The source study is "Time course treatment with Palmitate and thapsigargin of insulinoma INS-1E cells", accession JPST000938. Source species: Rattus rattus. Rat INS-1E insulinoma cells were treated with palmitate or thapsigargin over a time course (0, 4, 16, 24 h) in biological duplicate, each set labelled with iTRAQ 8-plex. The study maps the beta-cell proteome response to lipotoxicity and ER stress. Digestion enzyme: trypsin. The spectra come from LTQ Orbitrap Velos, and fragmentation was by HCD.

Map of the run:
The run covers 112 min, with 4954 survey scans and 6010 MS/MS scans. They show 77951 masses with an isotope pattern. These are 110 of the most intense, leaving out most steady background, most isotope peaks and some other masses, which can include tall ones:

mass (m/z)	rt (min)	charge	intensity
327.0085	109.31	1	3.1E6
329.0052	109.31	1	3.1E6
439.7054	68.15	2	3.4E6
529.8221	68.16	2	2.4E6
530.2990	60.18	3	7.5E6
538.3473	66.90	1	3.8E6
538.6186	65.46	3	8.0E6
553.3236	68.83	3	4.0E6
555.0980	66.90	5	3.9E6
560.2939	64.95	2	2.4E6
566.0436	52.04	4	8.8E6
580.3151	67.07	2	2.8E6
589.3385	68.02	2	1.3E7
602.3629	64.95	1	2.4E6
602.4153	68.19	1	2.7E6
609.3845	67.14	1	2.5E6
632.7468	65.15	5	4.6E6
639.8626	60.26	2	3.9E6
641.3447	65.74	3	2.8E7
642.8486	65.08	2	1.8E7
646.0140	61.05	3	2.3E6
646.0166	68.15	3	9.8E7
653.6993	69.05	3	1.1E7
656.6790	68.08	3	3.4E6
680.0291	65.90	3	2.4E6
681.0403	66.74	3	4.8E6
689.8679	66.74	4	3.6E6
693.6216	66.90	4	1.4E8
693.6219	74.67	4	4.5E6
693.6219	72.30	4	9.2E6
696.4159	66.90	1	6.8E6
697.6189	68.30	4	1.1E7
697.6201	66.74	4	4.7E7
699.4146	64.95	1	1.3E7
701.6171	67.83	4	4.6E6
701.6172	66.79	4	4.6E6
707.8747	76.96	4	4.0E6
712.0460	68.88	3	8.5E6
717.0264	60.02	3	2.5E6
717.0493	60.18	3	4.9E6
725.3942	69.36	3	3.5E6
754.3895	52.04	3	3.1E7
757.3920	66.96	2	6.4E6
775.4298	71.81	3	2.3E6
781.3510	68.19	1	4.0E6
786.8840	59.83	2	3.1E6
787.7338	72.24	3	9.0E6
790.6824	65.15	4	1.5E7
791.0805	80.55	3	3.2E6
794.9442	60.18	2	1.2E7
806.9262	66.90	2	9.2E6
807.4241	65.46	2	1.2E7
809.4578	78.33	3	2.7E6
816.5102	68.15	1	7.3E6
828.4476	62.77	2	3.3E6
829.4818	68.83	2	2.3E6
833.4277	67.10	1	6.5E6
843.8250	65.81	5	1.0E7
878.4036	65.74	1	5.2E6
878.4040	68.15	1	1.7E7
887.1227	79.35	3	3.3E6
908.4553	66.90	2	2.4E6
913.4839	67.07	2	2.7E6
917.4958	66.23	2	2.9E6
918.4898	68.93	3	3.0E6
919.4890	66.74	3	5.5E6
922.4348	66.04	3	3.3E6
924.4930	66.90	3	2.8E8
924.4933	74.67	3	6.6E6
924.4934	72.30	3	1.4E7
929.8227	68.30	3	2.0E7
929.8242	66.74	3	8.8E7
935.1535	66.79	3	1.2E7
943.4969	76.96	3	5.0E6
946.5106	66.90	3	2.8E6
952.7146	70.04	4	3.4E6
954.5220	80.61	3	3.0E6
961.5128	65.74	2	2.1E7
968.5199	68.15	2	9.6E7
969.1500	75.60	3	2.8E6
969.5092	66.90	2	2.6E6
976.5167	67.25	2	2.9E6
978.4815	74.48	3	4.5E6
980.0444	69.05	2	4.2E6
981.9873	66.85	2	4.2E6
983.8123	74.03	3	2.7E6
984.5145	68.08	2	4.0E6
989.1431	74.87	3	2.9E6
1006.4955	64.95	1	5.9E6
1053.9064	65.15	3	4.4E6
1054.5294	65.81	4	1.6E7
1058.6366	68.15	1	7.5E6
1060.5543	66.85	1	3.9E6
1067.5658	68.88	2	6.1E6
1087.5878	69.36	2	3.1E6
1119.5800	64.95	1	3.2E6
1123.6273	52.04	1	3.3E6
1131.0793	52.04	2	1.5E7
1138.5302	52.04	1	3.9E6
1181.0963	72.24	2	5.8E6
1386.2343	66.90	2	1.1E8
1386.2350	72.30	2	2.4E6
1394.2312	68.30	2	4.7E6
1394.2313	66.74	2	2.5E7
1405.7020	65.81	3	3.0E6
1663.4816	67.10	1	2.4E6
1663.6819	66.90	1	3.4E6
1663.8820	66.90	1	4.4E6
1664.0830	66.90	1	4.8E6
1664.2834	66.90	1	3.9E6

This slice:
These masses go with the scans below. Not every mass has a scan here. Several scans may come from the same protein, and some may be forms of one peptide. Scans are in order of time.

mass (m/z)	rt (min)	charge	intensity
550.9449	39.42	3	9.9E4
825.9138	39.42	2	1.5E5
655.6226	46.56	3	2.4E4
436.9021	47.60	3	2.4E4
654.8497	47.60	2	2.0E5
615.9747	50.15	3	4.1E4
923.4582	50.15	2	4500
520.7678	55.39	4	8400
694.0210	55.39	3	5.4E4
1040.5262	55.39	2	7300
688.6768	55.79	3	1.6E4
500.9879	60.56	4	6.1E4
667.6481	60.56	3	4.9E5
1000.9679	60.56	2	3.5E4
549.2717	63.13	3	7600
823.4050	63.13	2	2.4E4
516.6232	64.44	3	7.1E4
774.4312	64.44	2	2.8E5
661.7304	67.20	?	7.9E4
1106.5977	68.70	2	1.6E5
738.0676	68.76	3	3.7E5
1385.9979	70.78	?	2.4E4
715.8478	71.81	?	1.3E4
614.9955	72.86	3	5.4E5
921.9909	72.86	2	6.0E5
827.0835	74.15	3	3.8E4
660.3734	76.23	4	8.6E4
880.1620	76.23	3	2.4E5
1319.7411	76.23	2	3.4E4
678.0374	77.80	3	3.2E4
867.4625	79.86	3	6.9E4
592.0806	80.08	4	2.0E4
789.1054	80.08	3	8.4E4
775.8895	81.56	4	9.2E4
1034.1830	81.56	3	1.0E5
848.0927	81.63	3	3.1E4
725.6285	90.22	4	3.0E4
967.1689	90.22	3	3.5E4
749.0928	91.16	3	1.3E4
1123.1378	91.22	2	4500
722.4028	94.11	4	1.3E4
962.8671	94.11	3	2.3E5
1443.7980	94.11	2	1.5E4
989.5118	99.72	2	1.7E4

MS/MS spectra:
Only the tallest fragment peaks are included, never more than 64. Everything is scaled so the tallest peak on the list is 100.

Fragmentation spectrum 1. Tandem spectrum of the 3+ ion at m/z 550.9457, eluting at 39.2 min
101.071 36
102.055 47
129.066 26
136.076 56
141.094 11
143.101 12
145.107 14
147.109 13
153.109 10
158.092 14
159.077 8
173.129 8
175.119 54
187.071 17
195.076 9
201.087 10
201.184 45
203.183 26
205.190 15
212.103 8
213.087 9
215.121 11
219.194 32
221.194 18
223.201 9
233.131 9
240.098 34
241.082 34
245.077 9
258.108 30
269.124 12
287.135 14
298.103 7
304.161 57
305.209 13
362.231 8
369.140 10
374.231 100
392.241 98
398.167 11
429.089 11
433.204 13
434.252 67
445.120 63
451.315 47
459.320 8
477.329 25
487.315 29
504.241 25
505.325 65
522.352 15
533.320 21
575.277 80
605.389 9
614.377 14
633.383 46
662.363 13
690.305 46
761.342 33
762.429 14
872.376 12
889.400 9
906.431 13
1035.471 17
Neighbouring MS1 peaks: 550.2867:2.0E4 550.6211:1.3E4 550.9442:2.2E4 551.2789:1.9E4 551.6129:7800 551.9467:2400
Fragment annotation:
mz,ion
175.119,y1 +R
304.161,y2 +E
433.204,y3 +E
504.241,y4 +A
575.277,y5 +A
690.305,y6 +D
761.342,y7 +A
889.400,y8 +Q
392.241,b1 +(itraq8)-S
505.325,b2 +L
633.383,b3 +Q
762.429,b4 +E
158.092,y1-NH3
287.135,y2-NH3
872.376,y8-NH3
487.315,b2-H2O
477.329,a2
605.389,a3
258.108,internal ADA
101.071,imm(Q)
102.055,imm(E)
305.209,whole tag
Rank 1: (itraq8)-SLQEQADAAEER (99%)
Protein: a variant or close relative of Tropomyosin alpha-4 chain (Tpm4, P09495, Rattus norvegicus)

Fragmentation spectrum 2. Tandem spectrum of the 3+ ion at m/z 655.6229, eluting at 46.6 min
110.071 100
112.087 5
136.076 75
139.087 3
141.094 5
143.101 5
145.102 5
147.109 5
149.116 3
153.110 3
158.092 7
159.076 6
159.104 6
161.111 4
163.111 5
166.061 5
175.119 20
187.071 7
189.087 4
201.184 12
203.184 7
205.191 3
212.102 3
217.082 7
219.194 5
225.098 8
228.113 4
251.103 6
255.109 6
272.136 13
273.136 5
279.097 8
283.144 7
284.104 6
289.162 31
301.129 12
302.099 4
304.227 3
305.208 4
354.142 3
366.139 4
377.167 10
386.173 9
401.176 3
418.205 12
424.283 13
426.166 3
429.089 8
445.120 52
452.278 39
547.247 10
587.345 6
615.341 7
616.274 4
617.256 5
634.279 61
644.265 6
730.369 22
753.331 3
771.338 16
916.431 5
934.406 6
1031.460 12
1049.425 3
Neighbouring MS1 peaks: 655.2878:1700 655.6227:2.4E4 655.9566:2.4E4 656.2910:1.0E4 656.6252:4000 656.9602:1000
Fragment annotation:
mz,ion
175.119,y1 +R
289.162,y2 +N
418.205,y3 +E
547.247,y4 +E
634.279,y5 +S
771.338,y6 +H
386.173,y6 2+
934.406,y7 +Y
1049.425,y8 +D
452.278,b1 +(itraq8)-F
615.341,b2 +Y
730.369,b3 +D
916.431,b5 +AD
1031.460,b6 +D
158.092,y1-NH3
272.136,y2-NH3
401.176,y3-NH3
616.274,y5-H2O
617.256,y5-NH3
753.331,y6-H2O
377.167,y6-H2O 2+
424.283,a1
587.345,a2
159.076,internal DA-CO
187.071,internal DA
189.087,internal SE-CO
217.082,internal SE
225.098,internal HS
251.103,internal YD-CO
273.136,internal YH-CO
279.097,internal YD
301.129,internal YH
302.099,internal DAD
354.142,internal HSE
110.071,imm(H)
112.087,imm(R-NH3)
136.076,imm(Y)
305.208,whole tag
Rank 1: (itraq8)-FYDADDYHSEENR (99%)
Protein: Probable gluconokinase (Idnk, Q32PY9, Rattus norvegicus)

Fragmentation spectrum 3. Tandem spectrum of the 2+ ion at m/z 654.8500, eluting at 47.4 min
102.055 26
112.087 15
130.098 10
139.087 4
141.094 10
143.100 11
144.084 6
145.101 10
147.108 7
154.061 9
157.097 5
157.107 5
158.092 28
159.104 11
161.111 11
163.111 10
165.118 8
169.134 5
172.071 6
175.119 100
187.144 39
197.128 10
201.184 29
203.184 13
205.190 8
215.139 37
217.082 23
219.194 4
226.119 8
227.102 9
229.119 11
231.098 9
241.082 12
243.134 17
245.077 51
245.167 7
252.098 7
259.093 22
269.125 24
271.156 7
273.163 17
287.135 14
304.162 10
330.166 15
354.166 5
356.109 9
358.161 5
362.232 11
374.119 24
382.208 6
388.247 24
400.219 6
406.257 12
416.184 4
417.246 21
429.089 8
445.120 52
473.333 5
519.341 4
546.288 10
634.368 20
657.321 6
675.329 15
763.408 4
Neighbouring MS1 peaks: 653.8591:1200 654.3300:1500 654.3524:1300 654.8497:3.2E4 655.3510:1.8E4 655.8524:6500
Fragment annotation:
mz,ion
175.119,y1 +R
304.162,y2 +E
417.246,y3 +L
546.288,y4 +E
675.329,y5 +E
406.257,b1 +(itraq8)-T
519.341,b2 +I
634.368,b3 +D
763.408,b4 +E
157.107,y1-H2O
158.092,y1-NH3
287.135,y2-NH3
400.219,y3-NH3
657.321,y5-H2O
356.109,internal DEE-H2O
358.161,internal IDE
374.119,internal DEE
102.055,imm(E)
112.087,imm(R-NH3)
Rank 1: (itraq8)-TIDEELER (99%)
Protein: Thioredoxin-related transmembrane protein 2 (Tmx2, Q5XIK2, Rattus norvegicus)

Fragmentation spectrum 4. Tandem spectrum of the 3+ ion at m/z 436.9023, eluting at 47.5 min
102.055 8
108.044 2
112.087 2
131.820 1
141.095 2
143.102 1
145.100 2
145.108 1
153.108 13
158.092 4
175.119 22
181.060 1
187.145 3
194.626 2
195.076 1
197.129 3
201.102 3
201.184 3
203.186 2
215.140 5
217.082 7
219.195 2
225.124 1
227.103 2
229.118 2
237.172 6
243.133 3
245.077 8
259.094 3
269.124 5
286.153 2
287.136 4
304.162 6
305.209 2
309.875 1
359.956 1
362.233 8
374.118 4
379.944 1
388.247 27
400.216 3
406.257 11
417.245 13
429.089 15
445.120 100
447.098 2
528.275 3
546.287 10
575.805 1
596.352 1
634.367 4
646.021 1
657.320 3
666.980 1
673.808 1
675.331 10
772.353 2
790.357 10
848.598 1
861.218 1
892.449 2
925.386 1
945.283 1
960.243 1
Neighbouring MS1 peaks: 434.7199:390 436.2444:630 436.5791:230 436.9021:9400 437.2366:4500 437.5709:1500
Same neutral mass as scan 3, in a different charge state and at about the same time. The peaks in common include that scan's b1, b3, y1, y2, y3, y4 and y5.
Fragment annotation:
mz,ion
175.119,y1 +R
304.162,y2 +E
417.245,y3 +L
546.287,y4 +E
675.331,y5 +E
790.357,y6 +D
406.257,b1 +(itraq8)-T
634.367,b3 +ID
892.449,b5 +EE
158.092,y1-NH3
286.153,y2-H2O
287.136,y2-NH3
400.216,y3-NH3
528.275,y4-H2O
657.320,y5-H2O
772.353,y6-H2O
374.118,internal DEE
102.055,imm(E)
112.087,imm(R-NH3)
305.209,whole tag
Rank 1: (itraq8)-TIDEELER (99%)
Protein: Thioredoxin-related transmembrane protein 2 (Tmx2, Q5XIK2, Rattus norvegicus)

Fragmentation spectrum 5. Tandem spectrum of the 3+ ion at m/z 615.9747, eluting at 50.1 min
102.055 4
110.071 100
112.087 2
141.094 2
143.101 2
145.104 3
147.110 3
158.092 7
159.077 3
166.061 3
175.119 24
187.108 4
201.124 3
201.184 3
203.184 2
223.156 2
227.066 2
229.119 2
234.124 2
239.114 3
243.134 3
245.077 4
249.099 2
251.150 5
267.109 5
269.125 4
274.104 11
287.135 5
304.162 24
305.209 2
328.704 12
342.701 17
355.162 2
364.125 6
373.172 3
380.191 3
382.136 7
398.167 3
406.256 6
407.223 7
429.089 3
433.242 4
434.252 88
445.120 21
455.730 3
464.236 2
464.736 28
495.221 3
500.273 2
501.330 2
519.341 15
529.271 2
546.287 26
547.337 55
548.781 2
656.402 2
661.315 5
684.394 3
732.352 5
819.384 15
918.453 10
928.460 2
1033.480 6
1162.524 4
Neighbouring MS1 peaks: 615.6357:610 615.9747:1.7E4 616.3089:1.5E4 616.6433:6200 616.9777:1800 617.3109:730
Fragment annotation:
mz,ion
175.119,y1 +R
304.162,y2 +E
546.287,y4 +LE
661.315,y5 +D
732.352,y6 +A
819.384,y7 +S
918.453,y8 +V
1033.480,y9 +D
1162.524,y10 +E
434.252,b1 +(itraq8)-E
547.337,b2 +L
684.394,b3 +H
342.701,b3 2+
407.223,b4 2+ +E
928.460,b5 +D
464.736,b5 2+
158.092,y1-NH3
287.135,y2-NH3
455.730,b5-H2O 2+
548.781,b7-H2O 2+
406.256,a1
519.341,a2
656.402,a3
159.077,internal SA
187.108,internal VS
201.124,internal DL-CO
223.156,internal LH-CO
227.066,internal ED-H2O
229.119,internal DL
239.114,internal HE-CO
243.134,internal LE
245.077,internal ED
249.099,internal HE-H2O
251.150,internal LH
267.109,internal HE
274.104,internal SAD
364.125,internal HED-H2O
373.172,internal DVSA
380.191,internal LHE
382.136,internal HED
495.221,internal LHED
102.055,imm(E)
110.071,imm(H)
112.087,imm(R-NH3)
305.209,whole tag
Rank 1: (itraq8)-ELHEDVSADLEER (99%)
Protein: Gem-associated protein 5 (Gemin5, D3ZGD0, Rattus norvegicus)

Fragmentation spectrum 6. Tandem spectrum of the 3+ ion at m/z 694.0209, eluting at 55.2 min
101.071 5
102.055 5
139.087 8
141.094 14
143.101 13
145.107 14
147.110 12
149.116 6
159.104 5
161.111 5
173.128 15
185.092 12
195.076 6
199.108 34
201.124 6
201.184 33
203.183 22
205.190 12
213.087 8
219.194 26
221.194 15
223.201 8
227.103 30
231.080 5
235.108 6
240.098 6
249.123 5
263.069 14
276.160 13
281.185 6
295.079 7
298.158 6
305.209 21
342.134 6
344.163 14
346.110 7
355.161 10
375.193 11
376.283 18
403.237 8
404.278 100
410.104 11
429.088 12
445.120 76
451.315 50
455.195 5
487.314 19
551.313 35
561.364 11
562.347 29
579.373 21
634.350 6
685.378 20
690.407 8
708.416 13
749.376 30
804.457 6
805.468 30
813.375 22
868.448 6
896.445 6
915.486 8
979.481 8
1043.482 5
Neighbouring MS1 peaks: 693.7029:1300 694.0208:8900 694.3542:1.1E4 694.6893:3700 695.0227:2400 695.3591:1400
Fragment annotation:
mz,ion
451.315,y1 +K(itraq8)
579.373,y2 +Q
708.416,y3 +E
805.468,y4 +P
403.237,y4 2+
404.278,b1 +(itraq8)-V
551.313,b2 +M(ox)
813.375,b4 +M(ox)D
561.364,y2-H2O
562.347,y2-NH3
690.407,y3-H2O
487.314,b2-CH4SO
634.350,b3-CH4SO
749.376,b4-CH4SO
896.445,b5-CH4SO
1043.482,b6-H2O
376.283,a1
355.161,internal PEQ
410.104,internal M(ox)M(ox)D
101.071,imm(Q)
102.055,imm(E)
305.209,whole tag
Rank 1: (itraq8)-VM(ox)M(ox)DFTVDPEQK(itraq8) (99%)
Protein: Small ribosomal subunit protein mS39 (Ptcd3, A0A8I6ANU2, Rattus norvegicus)

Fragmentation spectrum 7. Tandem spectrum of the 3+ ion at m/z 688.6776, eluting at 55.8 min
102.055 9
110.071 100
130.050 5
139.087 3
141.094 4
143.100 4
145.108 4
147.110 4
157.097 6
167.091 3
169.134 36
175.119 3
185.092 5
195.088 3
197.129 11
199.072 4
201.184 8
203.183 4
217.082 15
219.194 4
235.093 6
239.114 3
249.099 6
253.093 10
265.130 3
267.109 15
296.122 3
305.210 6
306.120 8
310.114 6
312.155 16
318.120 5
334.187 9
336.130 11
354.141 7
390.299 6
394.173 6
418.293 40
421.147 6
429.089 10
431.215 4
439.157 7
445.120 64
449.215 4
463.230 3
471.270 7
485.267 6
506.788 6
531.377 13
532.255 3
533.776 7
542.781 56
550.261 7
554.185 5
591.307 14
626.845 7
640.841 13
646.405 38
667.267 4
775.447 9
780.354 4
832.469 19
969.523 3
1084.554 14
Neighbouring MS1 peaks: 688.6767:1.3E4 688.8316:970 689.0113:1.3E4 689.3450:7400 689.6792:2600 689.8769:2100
Fragment annotation:
mz,ion
235.093,y2 +DT
431.215,y4 +PV
418.293,b1 +(itraq8)-L
531.377,b2 +L
646.405,b3 +D
775.447,b4 +E
832.469,b5 +G
969.523,b6 +H
485.267,b6 2+
1084.554,b7 +D
542.781,b7 2+
591.307,b8 2+ +P
640.841,b9 2+ +V
102.055,y1-H2O
217.082,y2-H2O
533.776,b7-H2O 2+
390.299,a1
157.097,internal SP-CO
167.091,internal GH-CO
169.134,internal PV-CO
185.092,internal SP
195.088,internal GH
197.129,internal PV
239.114,internal HE-CO
249.099,internal HE-H2O
253.093,internal HD
267.109,internal HE
310.114,internal GHD
312.155,internal DPV
334.187,internal PVH
336.130,internal HES-H2O
354.141,internal HES
439.157,internal DEGH
449.215,internal HDPV
463.230,internal PVHE
550.261,internal PVHES
110.071,imm(H)
305.210,whole tag
Rank 1: (itraq8)-LLDEGHDPVHESPVDT (99%)
Protein: Secretogranin-1 (Chgb, O35314, Rattus norvegicus)

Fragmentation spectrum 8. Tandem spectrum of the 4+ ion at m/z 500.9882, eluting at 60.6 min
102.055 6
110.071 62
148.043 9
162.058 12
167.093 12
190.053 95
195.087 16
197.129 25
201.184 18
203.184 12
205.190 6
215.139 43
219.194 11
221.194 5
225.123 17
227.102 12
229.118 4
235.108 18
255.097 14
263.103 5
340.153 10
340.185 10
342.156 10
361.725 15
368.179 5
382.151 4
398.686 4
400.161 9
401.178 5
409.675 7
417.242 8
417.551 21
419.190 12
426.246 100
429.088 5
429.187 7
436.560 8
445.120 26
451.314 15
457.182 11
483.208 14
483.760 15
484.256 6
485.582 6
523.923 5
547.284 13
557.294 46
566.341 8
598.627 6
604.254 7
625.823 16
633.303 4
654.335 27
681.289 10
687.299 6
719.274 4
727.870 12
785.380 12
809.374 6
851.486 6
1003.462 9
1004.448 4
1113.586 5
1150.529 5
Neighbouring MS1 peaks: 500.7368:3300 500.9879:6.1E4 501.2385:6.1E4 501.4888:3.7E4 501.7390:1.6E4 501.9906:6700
Fragment annotation:
mz,ion
451.314,y1 +K(itraq8)
566.341,y2 +D
361.725,y3 2+ +R
851.486,y4 +E
426.246,y4 2+
483.760,y5 2+ +D
1113.586,y6 +F
557.294,y6 2+
625.823,y7 2+ +H
417.551,y7 3+
654.335,y8 2+ +G
436.560,y8 3+
727.870,y9 2+ +F
485.582,y9 3+
785.380,y10 2+ +D
523.923,y10 3+
190.053,b1 +(ac)-M(ox)
417.242,y4-H2O 2+
255.097,b2-CH4SO
368.179,b3-CH4SO
483.208,b4-CH4SO
687.299,b6-CH4SO
162.058,a1
167.093,internal GH-CO
195.087,internal GH
229.118,internal LD
235.108,internal DF-CO
263.103,internal DF
342.156,internal FGH
400.161,internal HFD
401.178,internal DER
457.182,internal DFGH
102.055,imm(E)
110.071,imm(H)
484.256,y5 2+ 13C
Rank 1: (ac)-M(ox)ELDFGHFDERDK(itraq8) (99%)
Protein: Neuronal migration protein doublecortin (Dcx, Q9ESI7, Rattus norvegicus)

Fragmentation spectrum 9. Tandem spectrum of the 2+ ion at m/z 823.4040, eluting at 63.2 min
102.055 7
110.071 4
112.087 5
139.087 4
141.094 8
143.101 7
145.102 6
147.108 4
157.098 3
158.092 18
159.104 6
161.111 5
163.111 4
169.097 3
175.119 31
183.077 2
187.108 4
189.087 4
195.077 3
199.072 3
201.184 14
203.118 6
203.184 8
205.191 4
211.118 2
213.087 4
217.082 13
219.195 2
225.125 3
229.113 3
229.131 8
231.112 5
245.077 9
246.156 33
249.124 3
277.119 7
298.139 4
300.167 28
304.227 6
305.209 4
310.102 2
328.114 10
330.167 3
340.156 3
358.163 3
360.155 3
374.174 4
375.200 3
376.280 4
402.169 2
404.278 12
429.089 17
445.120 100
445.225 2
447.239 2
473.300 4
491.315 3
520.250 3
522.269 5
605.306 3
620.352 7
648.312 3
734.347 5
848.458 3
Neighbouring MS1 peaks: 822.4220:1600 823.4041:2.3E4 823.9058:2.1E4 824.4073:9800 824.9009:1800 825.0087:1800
Fragment annotation:
mz,ion
175.119,y1 +R
246.156,y2 +A
375.200,y3 +E
522.269,y4 +F
404.278,b1 +(itraq8)-V
491.315,b2 +S
620.352,b3 +E
848.458,b5 +ID
158.092,y1-NH3
229.131,y2-NH3
358.163,y3-NH3
605.306,y5-CH4SO
734.347,y6-CH4SO
473.300,b2-H2O
376.280,a1
330.167,internal SEI
102.055,imm(E)
112.087,imm(R-NH3)
305.209,whole tag
Rank 1: (itraq8)-VSEIDEM(ox)FEAR (99%)
Protein: Cholesterol transporter ABCA5 (Abca5, Q8CF82, Rattus norvegicus)

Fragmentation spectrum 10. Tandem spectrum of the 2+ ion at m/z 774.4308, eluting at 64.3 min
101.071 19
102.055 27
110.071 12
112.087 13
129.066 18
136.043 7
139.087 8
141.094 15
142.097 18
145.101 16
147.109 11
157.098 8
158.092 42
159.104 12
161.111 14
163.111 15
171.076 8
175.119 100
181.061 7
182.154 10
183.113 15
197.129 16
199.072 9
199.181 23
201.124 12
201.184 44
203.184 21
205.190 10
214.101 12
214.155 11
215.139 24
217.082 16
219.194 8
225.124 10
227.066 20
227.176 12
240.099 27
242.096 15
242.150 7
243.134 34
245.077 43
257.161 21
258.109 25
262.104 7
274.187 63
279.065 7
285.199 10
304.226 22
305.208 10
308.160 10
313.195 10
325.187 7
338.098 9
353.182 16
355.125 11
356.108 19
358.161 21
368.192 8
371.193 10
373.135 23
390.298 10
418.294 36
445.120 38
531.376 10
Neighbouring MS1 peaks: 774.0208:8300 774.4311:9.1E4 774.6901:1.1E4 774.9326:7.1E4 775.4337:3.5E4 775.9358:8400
Fragment annotation:
mz,ion
175.119,y1 +R
274.187,y2 +V
418.294,b1 +(itraq8)-L
531.376,b2 +L
158.092,y1-NH3
257.161,y2-NH3
390.298,a1
353.182,internal EQL-H2O
355.125,internal DEQ-H2O
358.161,internal LED
371.193,internal EQL
373.135,internal DEQ
101.071,imm(Q)
102.055,imm(E)
112.087,imm(R-NH3)
305.208,whole tag
Rank 1: (itraq8)-LLEDEQLEVR (90%)
Protein: Proteasome activator complex subunit 4 (Psme4, A0A0G2KAX0, Rattus norvegicus)

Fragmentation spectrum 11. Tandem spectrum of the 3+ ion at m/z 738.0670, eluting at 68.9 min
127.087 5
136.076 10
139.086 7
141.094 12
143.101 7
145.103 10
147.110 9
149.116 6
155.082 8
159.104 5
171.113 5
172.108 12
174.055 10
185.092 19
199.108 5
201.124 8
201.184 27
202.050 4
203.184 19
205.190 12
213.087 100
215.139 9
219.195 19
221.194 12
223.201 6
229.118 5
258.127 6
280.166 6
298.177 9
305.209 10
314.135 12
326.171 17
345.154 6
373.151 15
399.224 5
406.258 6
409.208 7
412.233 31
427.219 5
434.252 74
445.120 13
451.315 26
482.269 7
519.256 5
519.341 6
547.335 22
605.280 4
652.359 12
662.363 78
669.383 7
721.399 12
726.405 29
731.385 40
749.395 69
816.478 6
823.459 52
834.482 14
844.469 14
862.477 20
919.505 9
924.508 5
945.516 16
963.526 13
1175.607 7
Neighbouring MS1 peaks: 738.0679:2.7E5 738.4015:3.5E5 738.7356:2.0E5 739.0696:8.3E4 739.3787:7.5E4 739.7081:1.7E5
Fragment annotation:
mz,ion
451.315,y1 +K(itraq8)
669.383,y2 +W(diox)
726.405,y3 +G
823.459,y4 +P
412.233,y4 2+
924.508,y5 +T
434.252,b1 +(itraq8)-E
547.335,b2 +L
662.363,b3 +D
749.395,b4 +S
862.477,b5 +I
963.526,b6 +T
1175.607,b8 +PD
652.359,y2-NH3
731.385,b4-H2O
844.469,b5-H2O
945.516,b6-H2O
406.258,a1
519.341,a2
721.399,a4
834.482,a5
127.087,internal PG-CO
155.082,internal PG
171.113,internal TP-CO
185.092,internal PD-CO
199.108,internal TP
201.124,internal SI
213.087,internal PD
215.139,internal IT
229.118,internal LD
314.135,internal TPD
326.171,internal PDI
373.151,internal PGW(diox)
399.224,internal SITP
427.219,internal ITPD
305.209,whole tag
Rank 1: (itraq8)-ELDSITPDITPGW(diox)K(itraq8) (90%)
Protein: MICOS complex subunit Mic60 (Immt, Q3KR86, Rattus norvegicus)

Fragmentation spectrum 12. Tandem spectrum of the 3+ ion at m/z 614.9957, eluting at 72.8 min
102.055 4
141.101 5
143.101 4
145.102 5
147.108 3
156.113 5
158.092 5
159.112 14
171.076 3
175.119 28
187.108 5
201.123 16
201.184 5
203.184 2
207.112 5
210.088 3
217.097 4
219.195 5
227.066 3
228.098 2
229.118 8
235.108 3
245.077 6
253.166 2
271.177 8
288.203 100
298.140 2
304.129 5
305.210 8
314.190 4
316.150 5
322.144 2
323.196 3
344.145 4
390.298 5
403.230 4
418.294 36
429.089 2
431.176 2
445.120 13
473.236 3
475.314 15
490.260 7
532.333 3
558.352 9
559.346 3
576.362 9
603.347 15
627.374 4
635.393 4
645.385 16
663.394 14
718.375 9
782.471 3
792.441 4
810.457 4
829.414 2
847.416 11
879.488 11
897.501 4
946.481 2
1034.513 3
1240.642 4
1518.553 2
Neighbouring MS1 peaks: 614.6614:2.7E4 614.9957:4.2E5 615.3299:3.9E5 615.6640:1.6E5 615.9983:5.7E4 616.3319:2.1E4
Fragment annotation:
mz,ion
175.119,y1 +R
288.203,y2 +I
403.230,y3 +D
490.260,y4 +S
603.347,y5 +I
718.375,y6 +D
847.416,y7 +E
946.481,y8 +V
418.294,b1 +(itraq8)-I
475.314,b2 +G
576.362,b3 +T
663.394,b4 +S
810.457,b5 +F
897.501,b6 +S
1240.642,b9 +VED
158.092,y1-NH3
271.177,y2-NH3
473.236,y4-NH3
829.414,y7-H2O
558.352,b3-H2O
645.385,b4-H2O
792.441,b5-H2O
879.488,b6-H2O
390.298,a1
635.393,a4
782.471,a5
159.112,internal SV-CO
187.108,internal SV
201.123,internal IS
207.112,internal SF-CO
217.097,internal SF-H2O
227.066,internal ED-H2O
229.118,internal VE
235.108,internal SF
245.077,internal ED
298.140,internal SVE-H2O
304.129,internal SFS-H2O
316.150,internal SVE
322.144,internal SFS
344.145,internal VED
431.176,internal SVED
102.055,imm(E)
305.210,whole tag
559.346,b3-H2O 13C
Rank 1: (itraq8)-IGTSFSVEDISDIR (99%)
Protein: 18S rRNA (pseudouridine(1248)-N1)-methyltransferase (Emg1, A6ILJ1, Rattus norvegicus)

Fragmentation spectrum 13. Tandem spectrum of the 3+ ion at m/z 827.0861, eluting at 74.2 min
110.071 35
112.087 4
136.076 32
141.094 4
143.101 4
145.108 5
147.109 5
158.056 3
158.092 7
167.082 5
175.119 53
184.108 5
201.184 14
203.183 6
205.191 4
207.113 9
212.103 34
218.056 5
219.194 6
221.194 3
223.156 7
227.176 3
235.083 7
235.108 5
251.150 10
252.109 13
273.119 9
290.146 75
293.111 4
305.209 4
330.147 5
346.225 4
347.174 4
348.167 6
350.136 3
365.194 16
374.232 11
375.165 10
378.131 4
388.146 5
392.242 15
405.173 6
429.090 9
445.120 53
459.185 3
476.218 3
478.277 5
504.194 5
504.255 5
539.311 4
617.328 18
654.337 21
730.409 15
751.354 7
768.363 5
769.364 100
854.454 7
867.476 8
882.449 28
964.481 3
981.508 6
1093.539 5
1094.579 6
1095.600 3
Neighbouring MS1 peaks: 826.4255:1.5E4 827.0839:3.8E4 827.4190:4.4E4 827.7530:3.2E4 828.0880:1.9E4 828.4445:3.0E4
Fragment annotation:
mz,ion
175.119,y1 +R
290.146,y2 +D
405.173,y3 +D
617.328,y5 +IV
730.409,y6 +L
867.476,y7 +H
981.508,y8 +N
1094.579,y9 +L
392.242,b1 +(itraq8)-S
539.311,b2 +F
654.337,b3 +D
769.364,b4 +D
882.449,b5 +I
1093.539,b7 +PN
158.092,y1-NH3
273.119,y2-NH3
388.146,y3-NH3
964.481,y8-NH3
751.354,b4-H2O
854.454,a5
184.108,internal PN-CO
212.103,internal PN
223.156,internal HL-CO
227.176,internal LI
251.150,internal HL
252.109,internal NH
293.111,internal YE
365.194,internal LNH
375.165,internal PNY
378.131,internal FDD
478.277,internal LNHL
110.071,imm(H)
112.087,imm(R-NH3)
136.076,imm(Y)
305.209,whole tag
1095.600,y9 13C
Rank 1: (itraq8)-SFDDIPNYELNHLIVDDR (99%)
Protein: Carbohydrate sulfotransferase (Chst12, A0A8I5ZQK5, Rattus norvegicus)

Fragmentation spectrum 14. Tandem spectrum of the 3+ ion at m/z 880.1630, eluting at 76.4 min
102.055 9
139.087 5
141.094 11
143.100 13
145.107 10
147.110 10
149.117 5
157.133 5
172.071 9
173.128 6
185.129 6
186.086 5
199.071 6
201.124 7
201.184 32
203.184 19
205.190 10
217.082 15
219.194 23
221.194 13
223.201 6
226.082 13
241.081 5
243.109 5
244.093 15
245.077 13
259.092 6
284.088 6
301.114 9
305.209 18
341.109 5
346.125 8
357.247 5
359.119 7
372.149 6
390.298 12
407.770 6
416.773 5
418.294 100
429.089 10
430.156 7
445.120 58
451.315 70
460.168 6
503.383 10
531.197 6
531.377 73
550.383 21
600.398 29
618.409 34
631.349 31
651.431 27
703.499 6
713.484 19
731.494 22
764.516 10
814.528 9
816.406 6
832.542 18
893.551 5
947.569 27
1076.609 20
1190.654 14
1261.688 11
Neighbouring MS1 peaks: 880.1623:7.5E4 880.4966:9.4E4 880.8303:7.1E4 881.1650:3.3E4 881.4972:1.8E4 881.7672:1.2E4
Fragment annotation:
mz,ion
451.315,y1 +K(itraq8)
550.383,y2 +V
651.431,y3 +T
764.516,y4 +L
893.551,y5 +E
418.294,b1 +(itraq8)-L
531.377,b2 +I
618.409,b3 +S
731.494,b4 +L
832.542,b5 +T
947.569,b6 +D
1076.609,b7 +E
1190.654,b8 +N
1261.688,b9 +A
600.398,b3-H2O
713.484,b4-H2O
814.528,b5-H2O
390.298,a1
503.383,a2
703.499,a4
157.133,internal AL-CO
172.071,internal GN
173.128,internal IS-CO
185.129,internal AL
186.086,internal NA
199.071,internal TD-H2O
201.124,internal IS
217.082,internal TD
226.082,internal EN-H2O
241.081,internal EE-H2O
243.109,internal AGN
244.093,internal EN
245.077,internal DE
259.092,internal EE
301.114,internal GNE
341.109,internal DEN-H2O
346.125,internal TDE
359.119,internal DEN
372.149,internal AGNE
430.156,internal DENA
460.168,internal TDEN
102.055,imm(E)
305.209,whole tag
Rank 1: (itraq8)-LISLTDENALAGNEELTVK(itraq8) (99%)
Protein: Endoplasmin (Hsp90b1, Q66HD0, Rattus norvegicus)

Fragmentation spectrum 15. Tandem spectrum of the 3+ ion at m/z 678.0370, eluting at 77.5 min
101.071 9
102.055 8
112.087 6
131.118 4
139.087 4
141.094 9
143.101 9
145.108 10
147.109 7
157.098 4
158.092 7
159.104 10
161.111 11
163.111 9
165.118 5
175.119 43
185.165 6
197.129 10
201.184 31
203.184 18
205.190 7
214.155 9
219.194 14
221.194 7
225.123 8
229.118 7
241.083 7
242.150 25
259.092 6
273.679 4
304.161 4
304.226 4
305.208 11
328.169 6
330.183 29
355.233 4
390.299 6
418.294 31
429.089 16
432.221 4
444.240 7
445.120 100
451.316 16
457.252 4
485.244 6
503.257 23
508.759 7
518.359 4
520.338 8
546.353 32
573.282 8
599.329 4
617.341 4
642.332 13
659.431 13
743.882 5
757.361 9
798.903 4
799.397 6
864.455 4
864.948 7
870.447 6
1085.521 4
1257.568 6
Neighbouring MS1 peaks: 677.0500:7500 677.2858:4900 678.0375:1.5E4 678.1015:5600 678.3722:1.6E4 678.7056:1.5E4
Fragment annotation:
mz,ion
175.119,y1 +R
304.161,y2 +E
432.221,y3 +Q
503.257,y4 +A
330.183,y5 2+ +R
444.240,y7 2+ +LD
508.759,y8 2+ +E
573.282,y9 2+ +E
743.882,y12 2+ +LVE
418.294,b1 +(itraq8)-I
546.353,b2 +Q
659.431,b3 +L
158.092,y1-NH3
485.244,y4-H2O
642.332,y5-NH3
757.361,y6-NH3
870.447,y7-NH3
1257.568,y10-NH3
798.903,y13-H2O 2+
799.397,y13-NH3 2+
390.299,a1
518.359,a2
101.071,imm(Q)
102.055,imm(E)
112.087,imm(R-NH3)
305.208,whole tag
Rank 1: (itraq8)-IQLVEEELDRAQER (99%)
Protein: Tropomyosin alpha-4 chain (Tpm4, P09495, Rattus norvegicus) (or a close relative)

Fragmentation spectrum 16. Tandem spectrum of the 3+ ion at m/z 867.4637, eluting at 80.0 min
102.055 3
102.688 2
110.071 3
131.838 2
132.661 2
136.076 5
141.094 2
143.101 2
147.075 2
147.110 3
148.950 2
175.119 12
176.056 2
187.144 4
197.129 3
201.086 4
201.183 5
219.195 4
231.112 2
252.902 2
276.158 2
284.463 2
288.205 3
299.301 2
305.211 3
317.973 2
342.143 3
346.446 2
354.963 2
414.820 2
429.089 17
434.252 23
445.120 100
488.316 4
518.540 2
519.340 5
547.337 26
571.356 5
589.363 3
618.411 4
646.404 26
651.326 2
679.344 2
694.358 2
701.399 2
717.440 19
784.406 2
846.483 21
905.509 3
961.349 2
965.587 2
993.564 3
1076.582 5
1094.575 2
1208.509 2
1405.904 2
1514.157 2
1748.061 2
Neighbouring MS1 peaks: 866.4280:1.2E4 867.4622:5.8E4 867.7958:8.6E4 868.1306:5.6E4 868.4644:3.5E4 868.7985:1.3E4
Fragment annotation:
mz,ion
175.119,y1 +R
288.205,y2 +L
488.316,y4 +SL
589.363,y5 +T
905.509,y8 +NTT
434.252,b1 +(itraq8)-E
547.337,b2 +L
646.404,b3 +V
717.440,b4 +A
846.483,b5 +E
571.356,y5-H2O
1076.582,b7-H2O
519.340,a2
618.411,a3
201.086,internal AE
102.055,imm(E)
305.211,whole tag
Rank 1: (itraq8)-ELVAEFTLTDNSANTTTSLLR (99%)
Protein: HEAT repeat containing 5B (Heatr5b, A0ABK0LGW6, Rattus norvegicus)

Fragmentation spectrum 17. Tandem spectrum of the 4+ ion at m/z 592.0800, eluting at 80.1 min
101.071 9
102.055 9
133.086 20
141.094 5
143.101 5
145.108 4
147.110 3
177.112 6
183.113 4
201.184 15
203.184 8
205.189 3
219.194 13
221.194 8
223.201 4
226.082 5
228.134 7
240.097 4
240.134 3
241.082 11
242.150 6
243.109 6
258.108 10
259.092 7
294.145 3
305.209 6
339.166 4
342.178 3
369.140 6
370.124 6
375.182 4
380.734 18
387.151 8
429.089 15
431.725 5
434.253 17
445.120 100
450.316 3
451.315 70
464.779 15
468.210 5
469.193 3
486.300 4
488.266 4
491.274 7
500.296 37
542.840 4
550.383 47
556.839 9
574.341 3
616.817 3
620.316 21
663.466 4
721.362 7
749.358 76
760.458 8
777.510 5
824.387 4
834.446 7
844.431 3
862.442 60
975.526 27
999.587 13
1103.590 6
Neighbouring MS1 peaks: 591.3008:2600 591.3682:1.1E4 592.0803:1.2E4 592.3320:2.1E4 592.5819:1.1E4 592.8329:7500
Fragment annotation:
mz,ion
451.315,y1 +K(itraq8)
550.383,y2 +V
663.466,y3 +L
777.510,y4 +N
434.253,b1 +(itraq8)-E
491.274,b2 +G
620.316,b3 +E
749.358,b4 +E
862.442,b5 +L
975.526,b6 +I
1103.590,b7 +Q
844.431,b5-H2O
721.362,a4
834.446,a5
228.134,internal VQ
240.097,internal QE-H2O
241.082,internal EE-H2O
242.150,internal IQ
243.109,internal QN
258.108,internal QE
259.092,internal EE
342.178,internal VQN
369.140,internal QEE-H2O
387.151,internal QEE
101.071,imm(Q)
102.055,imm(E)
305.209,whole tag
Rank 1: (itraq8)-EGEELIQEEVQNLVK(itraq8) (99%)
Protein: Cytochrome P450 (Cyp2s1, D4A820, Rattus norvegicus)

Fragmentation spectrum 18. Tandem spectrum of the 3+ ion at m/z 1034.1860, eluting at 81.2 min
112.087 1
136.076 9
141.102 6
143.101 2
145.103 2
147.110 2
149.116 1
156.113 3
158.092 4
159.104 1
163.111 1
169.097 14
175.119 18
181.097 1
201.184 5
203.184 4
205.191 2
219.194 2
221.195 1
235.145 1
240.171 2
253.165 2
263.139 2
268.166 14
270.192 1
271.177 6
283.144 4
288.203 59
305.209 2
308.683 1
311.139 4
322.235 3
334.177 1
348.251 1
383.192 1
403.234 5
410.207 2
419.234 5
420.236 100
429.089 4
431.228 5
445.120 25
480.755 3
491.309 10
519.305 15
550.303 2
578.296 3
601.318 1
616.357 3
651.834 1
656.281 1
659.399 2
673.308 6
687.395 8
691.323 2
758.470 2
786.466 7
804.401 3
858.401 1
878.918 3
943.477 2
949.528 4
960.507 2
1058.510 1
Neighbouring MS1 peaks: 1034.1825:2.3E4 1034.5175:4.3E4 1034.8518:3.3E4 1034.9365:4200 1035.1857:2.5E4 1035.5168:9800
Fragment annotation:
mz,ion
175.119,y1 +R
288.203,y2 +L
403.234,y3 +D
691.323,y5 +C(cam)Q
804.401,y6 +L
960.507,y7 +R
480.755,y7 2+
651.834,y10 2+ +NID
420.236,b1 +(itraq8)-D
519.305,b2 +V
616.357,b3 +P
687.395,b4 +A
786.466,b5 +V
949.528,b6 +Y
158.092,y1-NH3
270.192,y2-H2O
271.177,y2-NH3
673.308,y5-H2O
943.477,y7-NH3
1058.510,y8-NH3
491.309,a2
659.399,a4
758.470,a5
141.102,internal PA-CO
169.097,internal PA
235.145,internal VY-CO
263.139,internal VY
268.166,internal VPA
283.144,internal YF-CO
311.139,internal YF
334.177,internal AVY
410.207,internal VYF
431.228,internal PAVY
578.296,internal PAVYF
112.087,imm(R-NH3)
136.076,imm(Y)
305.209,whole tag
Rank 1: (itraq8)-DVPAVYFVM(ox)PTEENIDRLC(cam)QDLR (99%)
Protein: Sec1 family domain-containing protein 1 (Scfd1, Q62991, Rattus norvegicus)

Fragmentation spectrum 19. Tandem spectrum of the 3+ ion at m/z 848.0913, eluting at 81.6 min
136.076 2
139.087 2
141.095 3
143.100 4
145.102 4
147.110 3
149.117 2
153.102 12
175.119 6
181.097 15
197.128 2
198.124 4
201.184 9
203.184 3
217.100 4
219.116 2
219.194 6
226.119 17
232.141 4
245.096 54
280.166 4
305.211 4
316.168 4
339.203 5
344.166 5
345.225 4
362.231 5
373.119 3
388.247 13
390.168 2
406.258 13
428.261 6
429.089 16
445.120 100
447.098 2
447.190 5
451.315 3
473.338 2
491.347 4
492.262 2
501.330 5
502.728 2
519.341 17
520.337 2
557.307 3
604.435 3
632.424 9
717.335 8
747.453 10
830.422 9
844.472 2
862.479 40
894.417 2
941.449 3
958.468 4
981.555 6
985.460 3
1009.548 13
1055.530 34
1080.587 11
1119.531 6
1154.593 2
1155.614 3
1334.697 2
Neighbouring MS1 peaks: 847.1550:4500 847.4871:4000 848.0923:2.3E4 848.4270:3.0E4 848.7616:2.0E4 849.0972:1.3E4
Fragment annotation:
mz,ion
175.119,y1 +R
232.141,y2 +G
345.225,y3 +L
492.262,y4 +M(ox)
894.417,y7 +LC(cam)E
1119.531,y9 +PQ
406.258,b1 +(itraq8)-T
519.341,b2 +L
632.424,b3 +L
747.453,b4 +D
862.479,b5 +D
1009.548,b6 +F
1080.587,b7 +A
428.261,y4-CH4SO
557.307,y5-CH4SO
717.335,y6-CH4SO
830.422,y7-CH4SO
958.468,y8-CH4SO
502.728,y8-H2O 2+
1055.530,y9-CH4SO
1154.593,y10-CH4SO
501.330,b2-H2O
844.472,b5-H2O
491.347,a2
604.435,a3
981.555,a6
316.168,internal FAP
339.203,internal PQL
344.166,internal PM(ox)V
390.168,internal EM(ox)L
447.190,internal EM(ox)LG
305.211,whole tag
520.337,b2 13C
1155.614,y10-CH4SO 13C
Rank 1: (itraq8)-TLLDDFAPM(ox)VPQLC(cam)EM(ox)LGR (99%)
Protein: Importin-13 (Ipo13, Q9JM04, Rattus norvegicus)

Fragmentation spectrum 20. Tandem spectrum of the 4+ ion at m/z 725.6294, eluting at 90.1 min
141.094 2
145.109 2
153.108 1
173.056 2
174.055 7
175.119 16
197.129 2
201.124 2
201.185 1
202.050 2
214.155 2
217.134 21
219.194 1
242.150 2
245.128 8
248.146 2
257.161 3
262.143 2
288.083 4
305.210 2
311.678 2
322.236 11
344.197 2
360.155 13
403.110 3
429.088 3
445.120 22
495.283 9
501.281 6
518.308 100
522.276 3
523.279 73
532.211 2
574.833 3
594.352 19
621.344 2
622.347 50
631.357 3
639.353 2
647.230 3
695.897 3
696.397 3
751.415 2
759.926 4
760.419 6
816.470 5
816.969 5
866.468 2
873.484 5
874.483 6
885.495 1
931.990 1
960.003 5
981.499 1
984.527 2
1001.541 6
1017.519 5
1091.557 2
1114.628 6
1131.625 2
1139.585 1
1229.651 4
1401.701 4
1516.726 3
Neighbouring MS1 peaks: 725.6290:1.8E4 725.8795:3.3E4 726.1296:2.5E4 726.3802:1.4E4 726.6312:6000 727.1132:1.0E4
Fragment annotation:
mz,ion
175.119,y1 +R
518.308,y4 +PFV
574.833,y9 2+
639.353,y10 2+ +E
695.897,y11 2+ +L
759.926,y12 2+ +Q
816.470,y13 2+ +I
960.003,y16 2+ +GDD
1017.519,y17 2+ +D
1139.585,y19 2+ +PF
523.279,b1 +(itraq8)-W(diox)
622.347,b2 +V
866.468,b4 +PF
981.499,b5 +D
257.161,y2-NH3
885.495,y7-NH3
1131.625,y9-NH3
751.415,y12-NH3 2+
495.283,a1
594.352,a2
173.056,internal DG
197.129,internal VP
214.155,internal IQ-CO
217.134,internal PF-CO
242.150,internal IQ
245.128,internal PF
288.083,internal DGD
344.197,internal VPF
360.155,internal PFD
403.110,internal DGDD
532.211,internal PFDGD
647.230,internal PFDGDD
305.210,whole tag
696.397,y11 2+ 13C
760.419,y12 2+ 13C
816.969,y13 2+ 13C
Rank 1: (itraq8)-W(diox)VPFDGDDIQLEFVRIDPFVR (90%)
Protein: Dolichyl-diphosphooligosaccharide--protein glycosyltransferase 48 kDa subunit (Ddost, Q641Y0, Rattus norvegicus)

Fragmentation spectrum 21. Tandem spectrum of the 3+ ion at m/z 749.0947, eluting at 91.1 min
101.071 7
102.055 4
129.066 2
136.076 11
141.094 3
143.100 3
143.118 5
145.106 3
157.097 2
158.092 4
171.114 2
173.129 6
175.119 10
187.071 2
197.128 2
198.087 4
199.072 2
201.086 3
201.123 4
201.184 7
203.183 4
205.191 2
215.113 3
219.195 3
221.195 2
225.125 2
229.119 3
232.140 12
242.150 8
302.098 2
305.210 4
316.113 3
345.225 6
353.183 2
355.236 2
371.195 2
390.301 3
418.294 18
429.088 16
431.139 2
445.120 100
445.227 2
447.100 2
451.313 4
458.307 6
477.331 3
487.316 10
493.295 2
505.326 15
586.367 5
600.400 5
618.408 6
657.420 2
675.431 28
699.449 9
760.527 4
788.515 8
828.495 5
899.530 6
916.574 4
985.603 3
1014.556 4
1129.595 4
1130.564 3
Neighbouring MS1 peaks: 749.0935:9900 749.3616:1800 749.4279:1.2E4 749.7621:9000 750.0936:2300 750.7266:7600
Fragment annotation:
mz,ion
175.119,y1 +R
232.140,y2 +G
345.225,y3 +L
458.307,y4 +L
586.367,y5 +Q
699.449,y6 +L
828.495,y7 +E
899.530,y8 +A
1014.556,y9 +D
1129.595,y10 +D
418.294,b1 +(itraq8)-L
505.326,b2 +S
618.408,b3 +I
675.431,b4 +G
788.515,b5 +L
916.574,b6 +Q
158.092,y1-NH3
215.113,y2-NH3
487.316,b2-H2O
600.400,b3-H2O
657.420,b4-H2O
985.603,b7-H2O
390.301,a1
477.331,a2
760.527,a5
143.118,internal IG-CO
171.114,internal IG
173.129,internal SI-CO
187.071,internal DA
201.086,internal AE
201.123,internal SI
229.119,internal LD
242.150,internal LQ
302.098,internal DDA
316.113,internal DAE
353.183,internal ELQ-H2O
355.236,internal LQL
371.195,internal ELQ
431.139,internal DDAE
101.071,imm(Q)
102.055,imm(E)
305.210,whole tag
Rank 1: (itraq8)-LSIGLQSLDDAELQLLGR (99%)
Protein: Radical S-adenosyl methionine domain-containing protein (Rsad1, A0A8I6AFK0, Rattus norvegicus)

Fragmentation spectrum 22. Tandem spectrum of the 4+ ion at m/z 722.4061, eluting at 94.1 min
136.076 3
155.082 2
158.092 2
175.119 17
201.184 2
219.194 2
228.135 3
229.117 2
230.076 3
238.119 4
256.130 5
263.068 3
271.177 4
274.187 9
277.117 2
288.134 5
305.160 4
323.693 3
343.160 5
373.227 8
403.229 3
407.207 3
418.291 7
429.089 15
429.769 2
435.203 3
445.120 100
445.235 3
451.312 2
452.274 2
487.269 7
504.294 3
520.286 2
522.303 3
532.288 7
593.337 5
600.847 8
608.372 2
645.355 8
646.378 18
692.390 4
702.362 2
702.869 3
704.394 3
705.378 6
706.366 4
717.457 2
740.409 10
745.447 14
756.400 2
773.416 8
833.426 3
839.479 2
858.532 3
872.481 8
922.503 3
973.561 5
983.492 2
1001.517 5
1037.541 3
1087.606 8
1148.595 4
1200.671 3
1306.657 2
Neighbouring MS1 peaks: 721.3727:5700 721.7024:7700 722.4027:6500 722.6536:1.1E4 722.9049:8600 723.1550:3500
Fragment annotation:
mz,ion
175.119,y1 +R
274.187,y2 +V
403.229,y3 +E
645.355,y5 +IE
773.416,y6 +Q
872.481,y7 +V
1001.517,y8 +E
1148.595,y9 +F
1306.657,y11 +GT
702.362,y12 2+ +P
418.291,b1 +(itraq8)-I
646.378,b3 +NN
745.447,b4 +V
858.532,b5 +I
973.561,b6 +D
1087.606,b7 +N
1200.671,b8 +L
158.092,y1-NH3
756.400,y6-NH3
717.457,a4
238.119,internal PGT-H2O
256.130,internal PGT
343.160,internal IDN
702.869,y12 2+ 13C
Rank 1: (itraq8)-INNVIDNLIVAPGTFEVQIEEVR (90%)
Protein: RCG62739, isoform CRA_b (rCG_62739, A6J6M3, Rattus norvegicus)

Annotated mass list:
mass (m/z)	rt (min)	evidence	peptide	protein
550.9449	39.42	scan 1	(itraq8)-SLQEQADAAEER	a variant or close relative of Tpm4
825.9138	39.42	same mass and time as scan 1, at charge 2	(itraq8)-SLQEQADAAEER	a variant or close relative of Tpm4
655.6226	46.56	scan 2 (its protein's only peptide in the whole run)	(itraq8)-FYDADDYHSEENR	Idnk (rests on one peptide)
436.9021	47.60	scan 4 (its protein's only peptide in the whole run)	(itraq8)-TIDEELER	Tmx2 (rests on one peptide)
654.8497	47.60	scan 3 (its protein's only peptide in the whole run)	(itraq8)-TIDEELER	Tmx2 (rests on one peptide)
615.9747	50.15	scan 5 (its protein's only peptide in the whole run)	(itraq8)-ELHEDVSADLEER	Gemin5 (rests on one peptide)
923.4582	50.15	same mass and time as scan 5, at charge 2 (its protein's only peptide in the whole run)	(itraq8)-ELHEDVSADLEER	Gemin5 (rests on one peptide)
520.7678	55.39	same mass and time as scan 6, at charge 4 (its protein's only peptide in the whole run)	(itraq8)-VM(ox)M(ox)DFTVDPEQK(itraq8)	Ptcd3 (rests on one peptide)
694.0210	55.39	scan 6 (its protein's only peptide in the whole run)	(itraq8)-VM(ox)M(ox)DFTVDPEQK(itraq8)	Ptcd3 (rests on one peptide)
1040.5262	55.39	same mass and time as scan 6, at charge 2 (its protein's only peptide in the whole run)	(itraq8)-VM(ox)M(ox)DFTVDPEQK(itraq8)	Ptcd3 (rests on one peptide)
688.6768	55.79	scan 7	(itraq8)-LLDEGHDPVHESPVDT	Chgb
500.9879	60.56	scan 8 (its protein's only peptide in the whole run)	(ac)-M(ox)ELDFGHFDERDK(itraq8)	Dcx (rests on one peptide)
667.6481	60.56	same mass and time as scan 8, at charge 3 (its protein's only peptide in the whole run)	(ac)-M(ox)ELDFGHFDERDK(itraq8)	Dcx (rests on one peptide)
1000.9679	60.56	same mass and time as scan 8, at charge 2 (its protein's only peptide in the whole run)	(ac)-M(ox)ELDFGHFDERDK(itraq8)	Dcx (rests on one peptide)
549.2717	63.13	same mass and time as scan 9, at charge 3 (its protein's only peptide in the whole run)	(itraq8)-VSEIDEM(ox)FEAR	Abca5 (rests on one peptide)
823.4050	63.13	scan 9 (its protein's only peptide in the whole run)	(itraq8)-VSEIDEM(ox)FEAR	Abca5 (rests on one peptide)
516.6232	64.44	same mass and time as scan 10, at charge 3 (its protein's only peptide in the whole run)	(itraq8)-LLEDEQLEVR	Psme4 (rests on one peptide)
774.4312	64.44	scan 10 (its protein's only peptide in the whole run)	(itraq8)-LLEDEQLEVR	Psme4 (rests on one peptide)
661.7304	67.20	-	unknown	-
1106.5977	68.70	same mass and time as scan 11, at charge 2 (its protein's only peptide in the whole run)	(itraq8)-ELDSITPDITPGW(diox)K(itraq8)	Immt (rests on one peptide)
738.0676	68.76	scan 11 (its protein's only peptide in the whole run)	(itraq8)-ELDSITPDITPGW(diox)K(itraq8)	Immt (rests on one peptide)
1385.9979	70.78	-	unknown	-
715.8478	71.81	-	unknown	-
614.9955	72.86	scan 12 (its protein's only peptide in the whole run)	(itraq8)-IGTSFSVEDISDIR	Emg1 (rests on one peptide)
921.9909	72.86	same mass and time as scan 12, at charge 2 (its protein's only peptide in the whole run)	(itraq8)-IGTSFSVEDISDIR	Emg1 (rests on one peptide)
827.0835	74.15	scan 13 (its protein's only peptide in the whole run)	(itraq8)-SFDDIPNYELNHLIVDDR	Chst12 (rests on one peptide)
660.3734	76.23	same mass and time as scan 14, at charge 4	(itraq8)-LISLTDENALAGNEELTVK(itraq8)	Hsp90b1
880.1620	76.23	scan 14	(itraq8)-LISLTDENALAGNEELTVK(itraq8)	Hsp90b1
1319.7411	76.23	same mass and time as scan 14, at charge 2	(itraq8)-LISLTDENALAGNEELTVK(itraq8)	Hsp90b1
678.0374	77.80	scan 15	(itraq8)-IQLVEEELDRAQER	Tpm4 (or a close relative)
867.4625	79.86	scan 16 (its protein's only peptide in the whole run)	(itraq8)-ELVAEFTLTDNSANTTTSLLR	Heatr5b (rests on one peptide)
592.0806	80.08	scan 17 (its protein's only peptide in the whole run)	(itraq8)-EGEELIQEEVQNLVK(itraq8)	Cyp2s1 (rests on one peptide)
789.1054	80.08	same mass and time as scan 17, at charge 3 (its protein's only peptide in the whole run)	(itraq8)-EGEELIQEEVQNLVK(itraq8)	Cyp2s1 (rests on one peptide)
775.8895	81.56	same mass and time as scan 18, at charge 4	(itraq8)-DVPAVYFVM(ox)PTEENIDRLC(cam)QDLR	Scfd1
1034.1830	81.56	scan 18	(itraq8)-DVPAVYFVM(ox)PTEENIDRLC(cam)QDLR	Scfd1
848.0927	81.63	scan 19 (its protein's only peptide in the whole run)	(itraq8)-TLLDDFAPM(ox)VPQLC(cam)EM(ox)LGR	Ipo13 (rests on one peptide)
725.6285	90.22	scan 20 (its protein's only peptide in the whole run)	(itraq8)-W(diox)VPFDGDDIQLEFVRIDPFVR	Ddost (rests on one peptide)
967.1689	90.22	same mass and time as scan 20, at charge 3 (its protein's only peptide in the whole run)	(itraq8)-W(diox)VPFDGDDIQLEFVRIDPFVR	Ddost (rests on one peptide)
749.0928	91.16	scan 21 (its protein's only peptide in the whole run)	(itraq8)-LSIGLQSLDDAELQLLGR	Rsad1 (rests on one peptide)
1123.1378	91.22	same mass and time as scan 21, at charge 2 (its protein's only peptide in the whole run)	(itraq8)-LSIGLQSLDDAELQLLGR	Rsad1 (rests on one peptide)
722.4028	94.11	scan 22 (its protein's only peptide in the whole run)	(itraq8)-INNVIDNLIVAPGTFEVQIEEVR	RCG62739, isoform CRA_b (A6J6M3) (rests on one peptide)
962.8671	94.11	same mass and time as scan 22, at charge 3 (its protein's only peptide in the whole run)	(itraq8)-INNVIDNLIVAPGTFEVQIEEVR	RCG62739, isoform CRA_b (A6J6M3) (rests on one peptide)
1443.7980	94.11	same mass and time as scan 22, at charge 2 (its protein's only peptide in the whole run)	(itraq8)-INNVIDNLIVAPGTFEVQIEEVR	RCG62739, isoform CRA_b (A6J6M3) (rests on one peptide)
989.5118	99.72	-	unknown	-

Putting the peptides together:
- Scans 1 and 15: 2 peptides of Tropomyosin alpha-4 chain (Tpm4, P09495, Rattus norvegicus) or of its close relatives.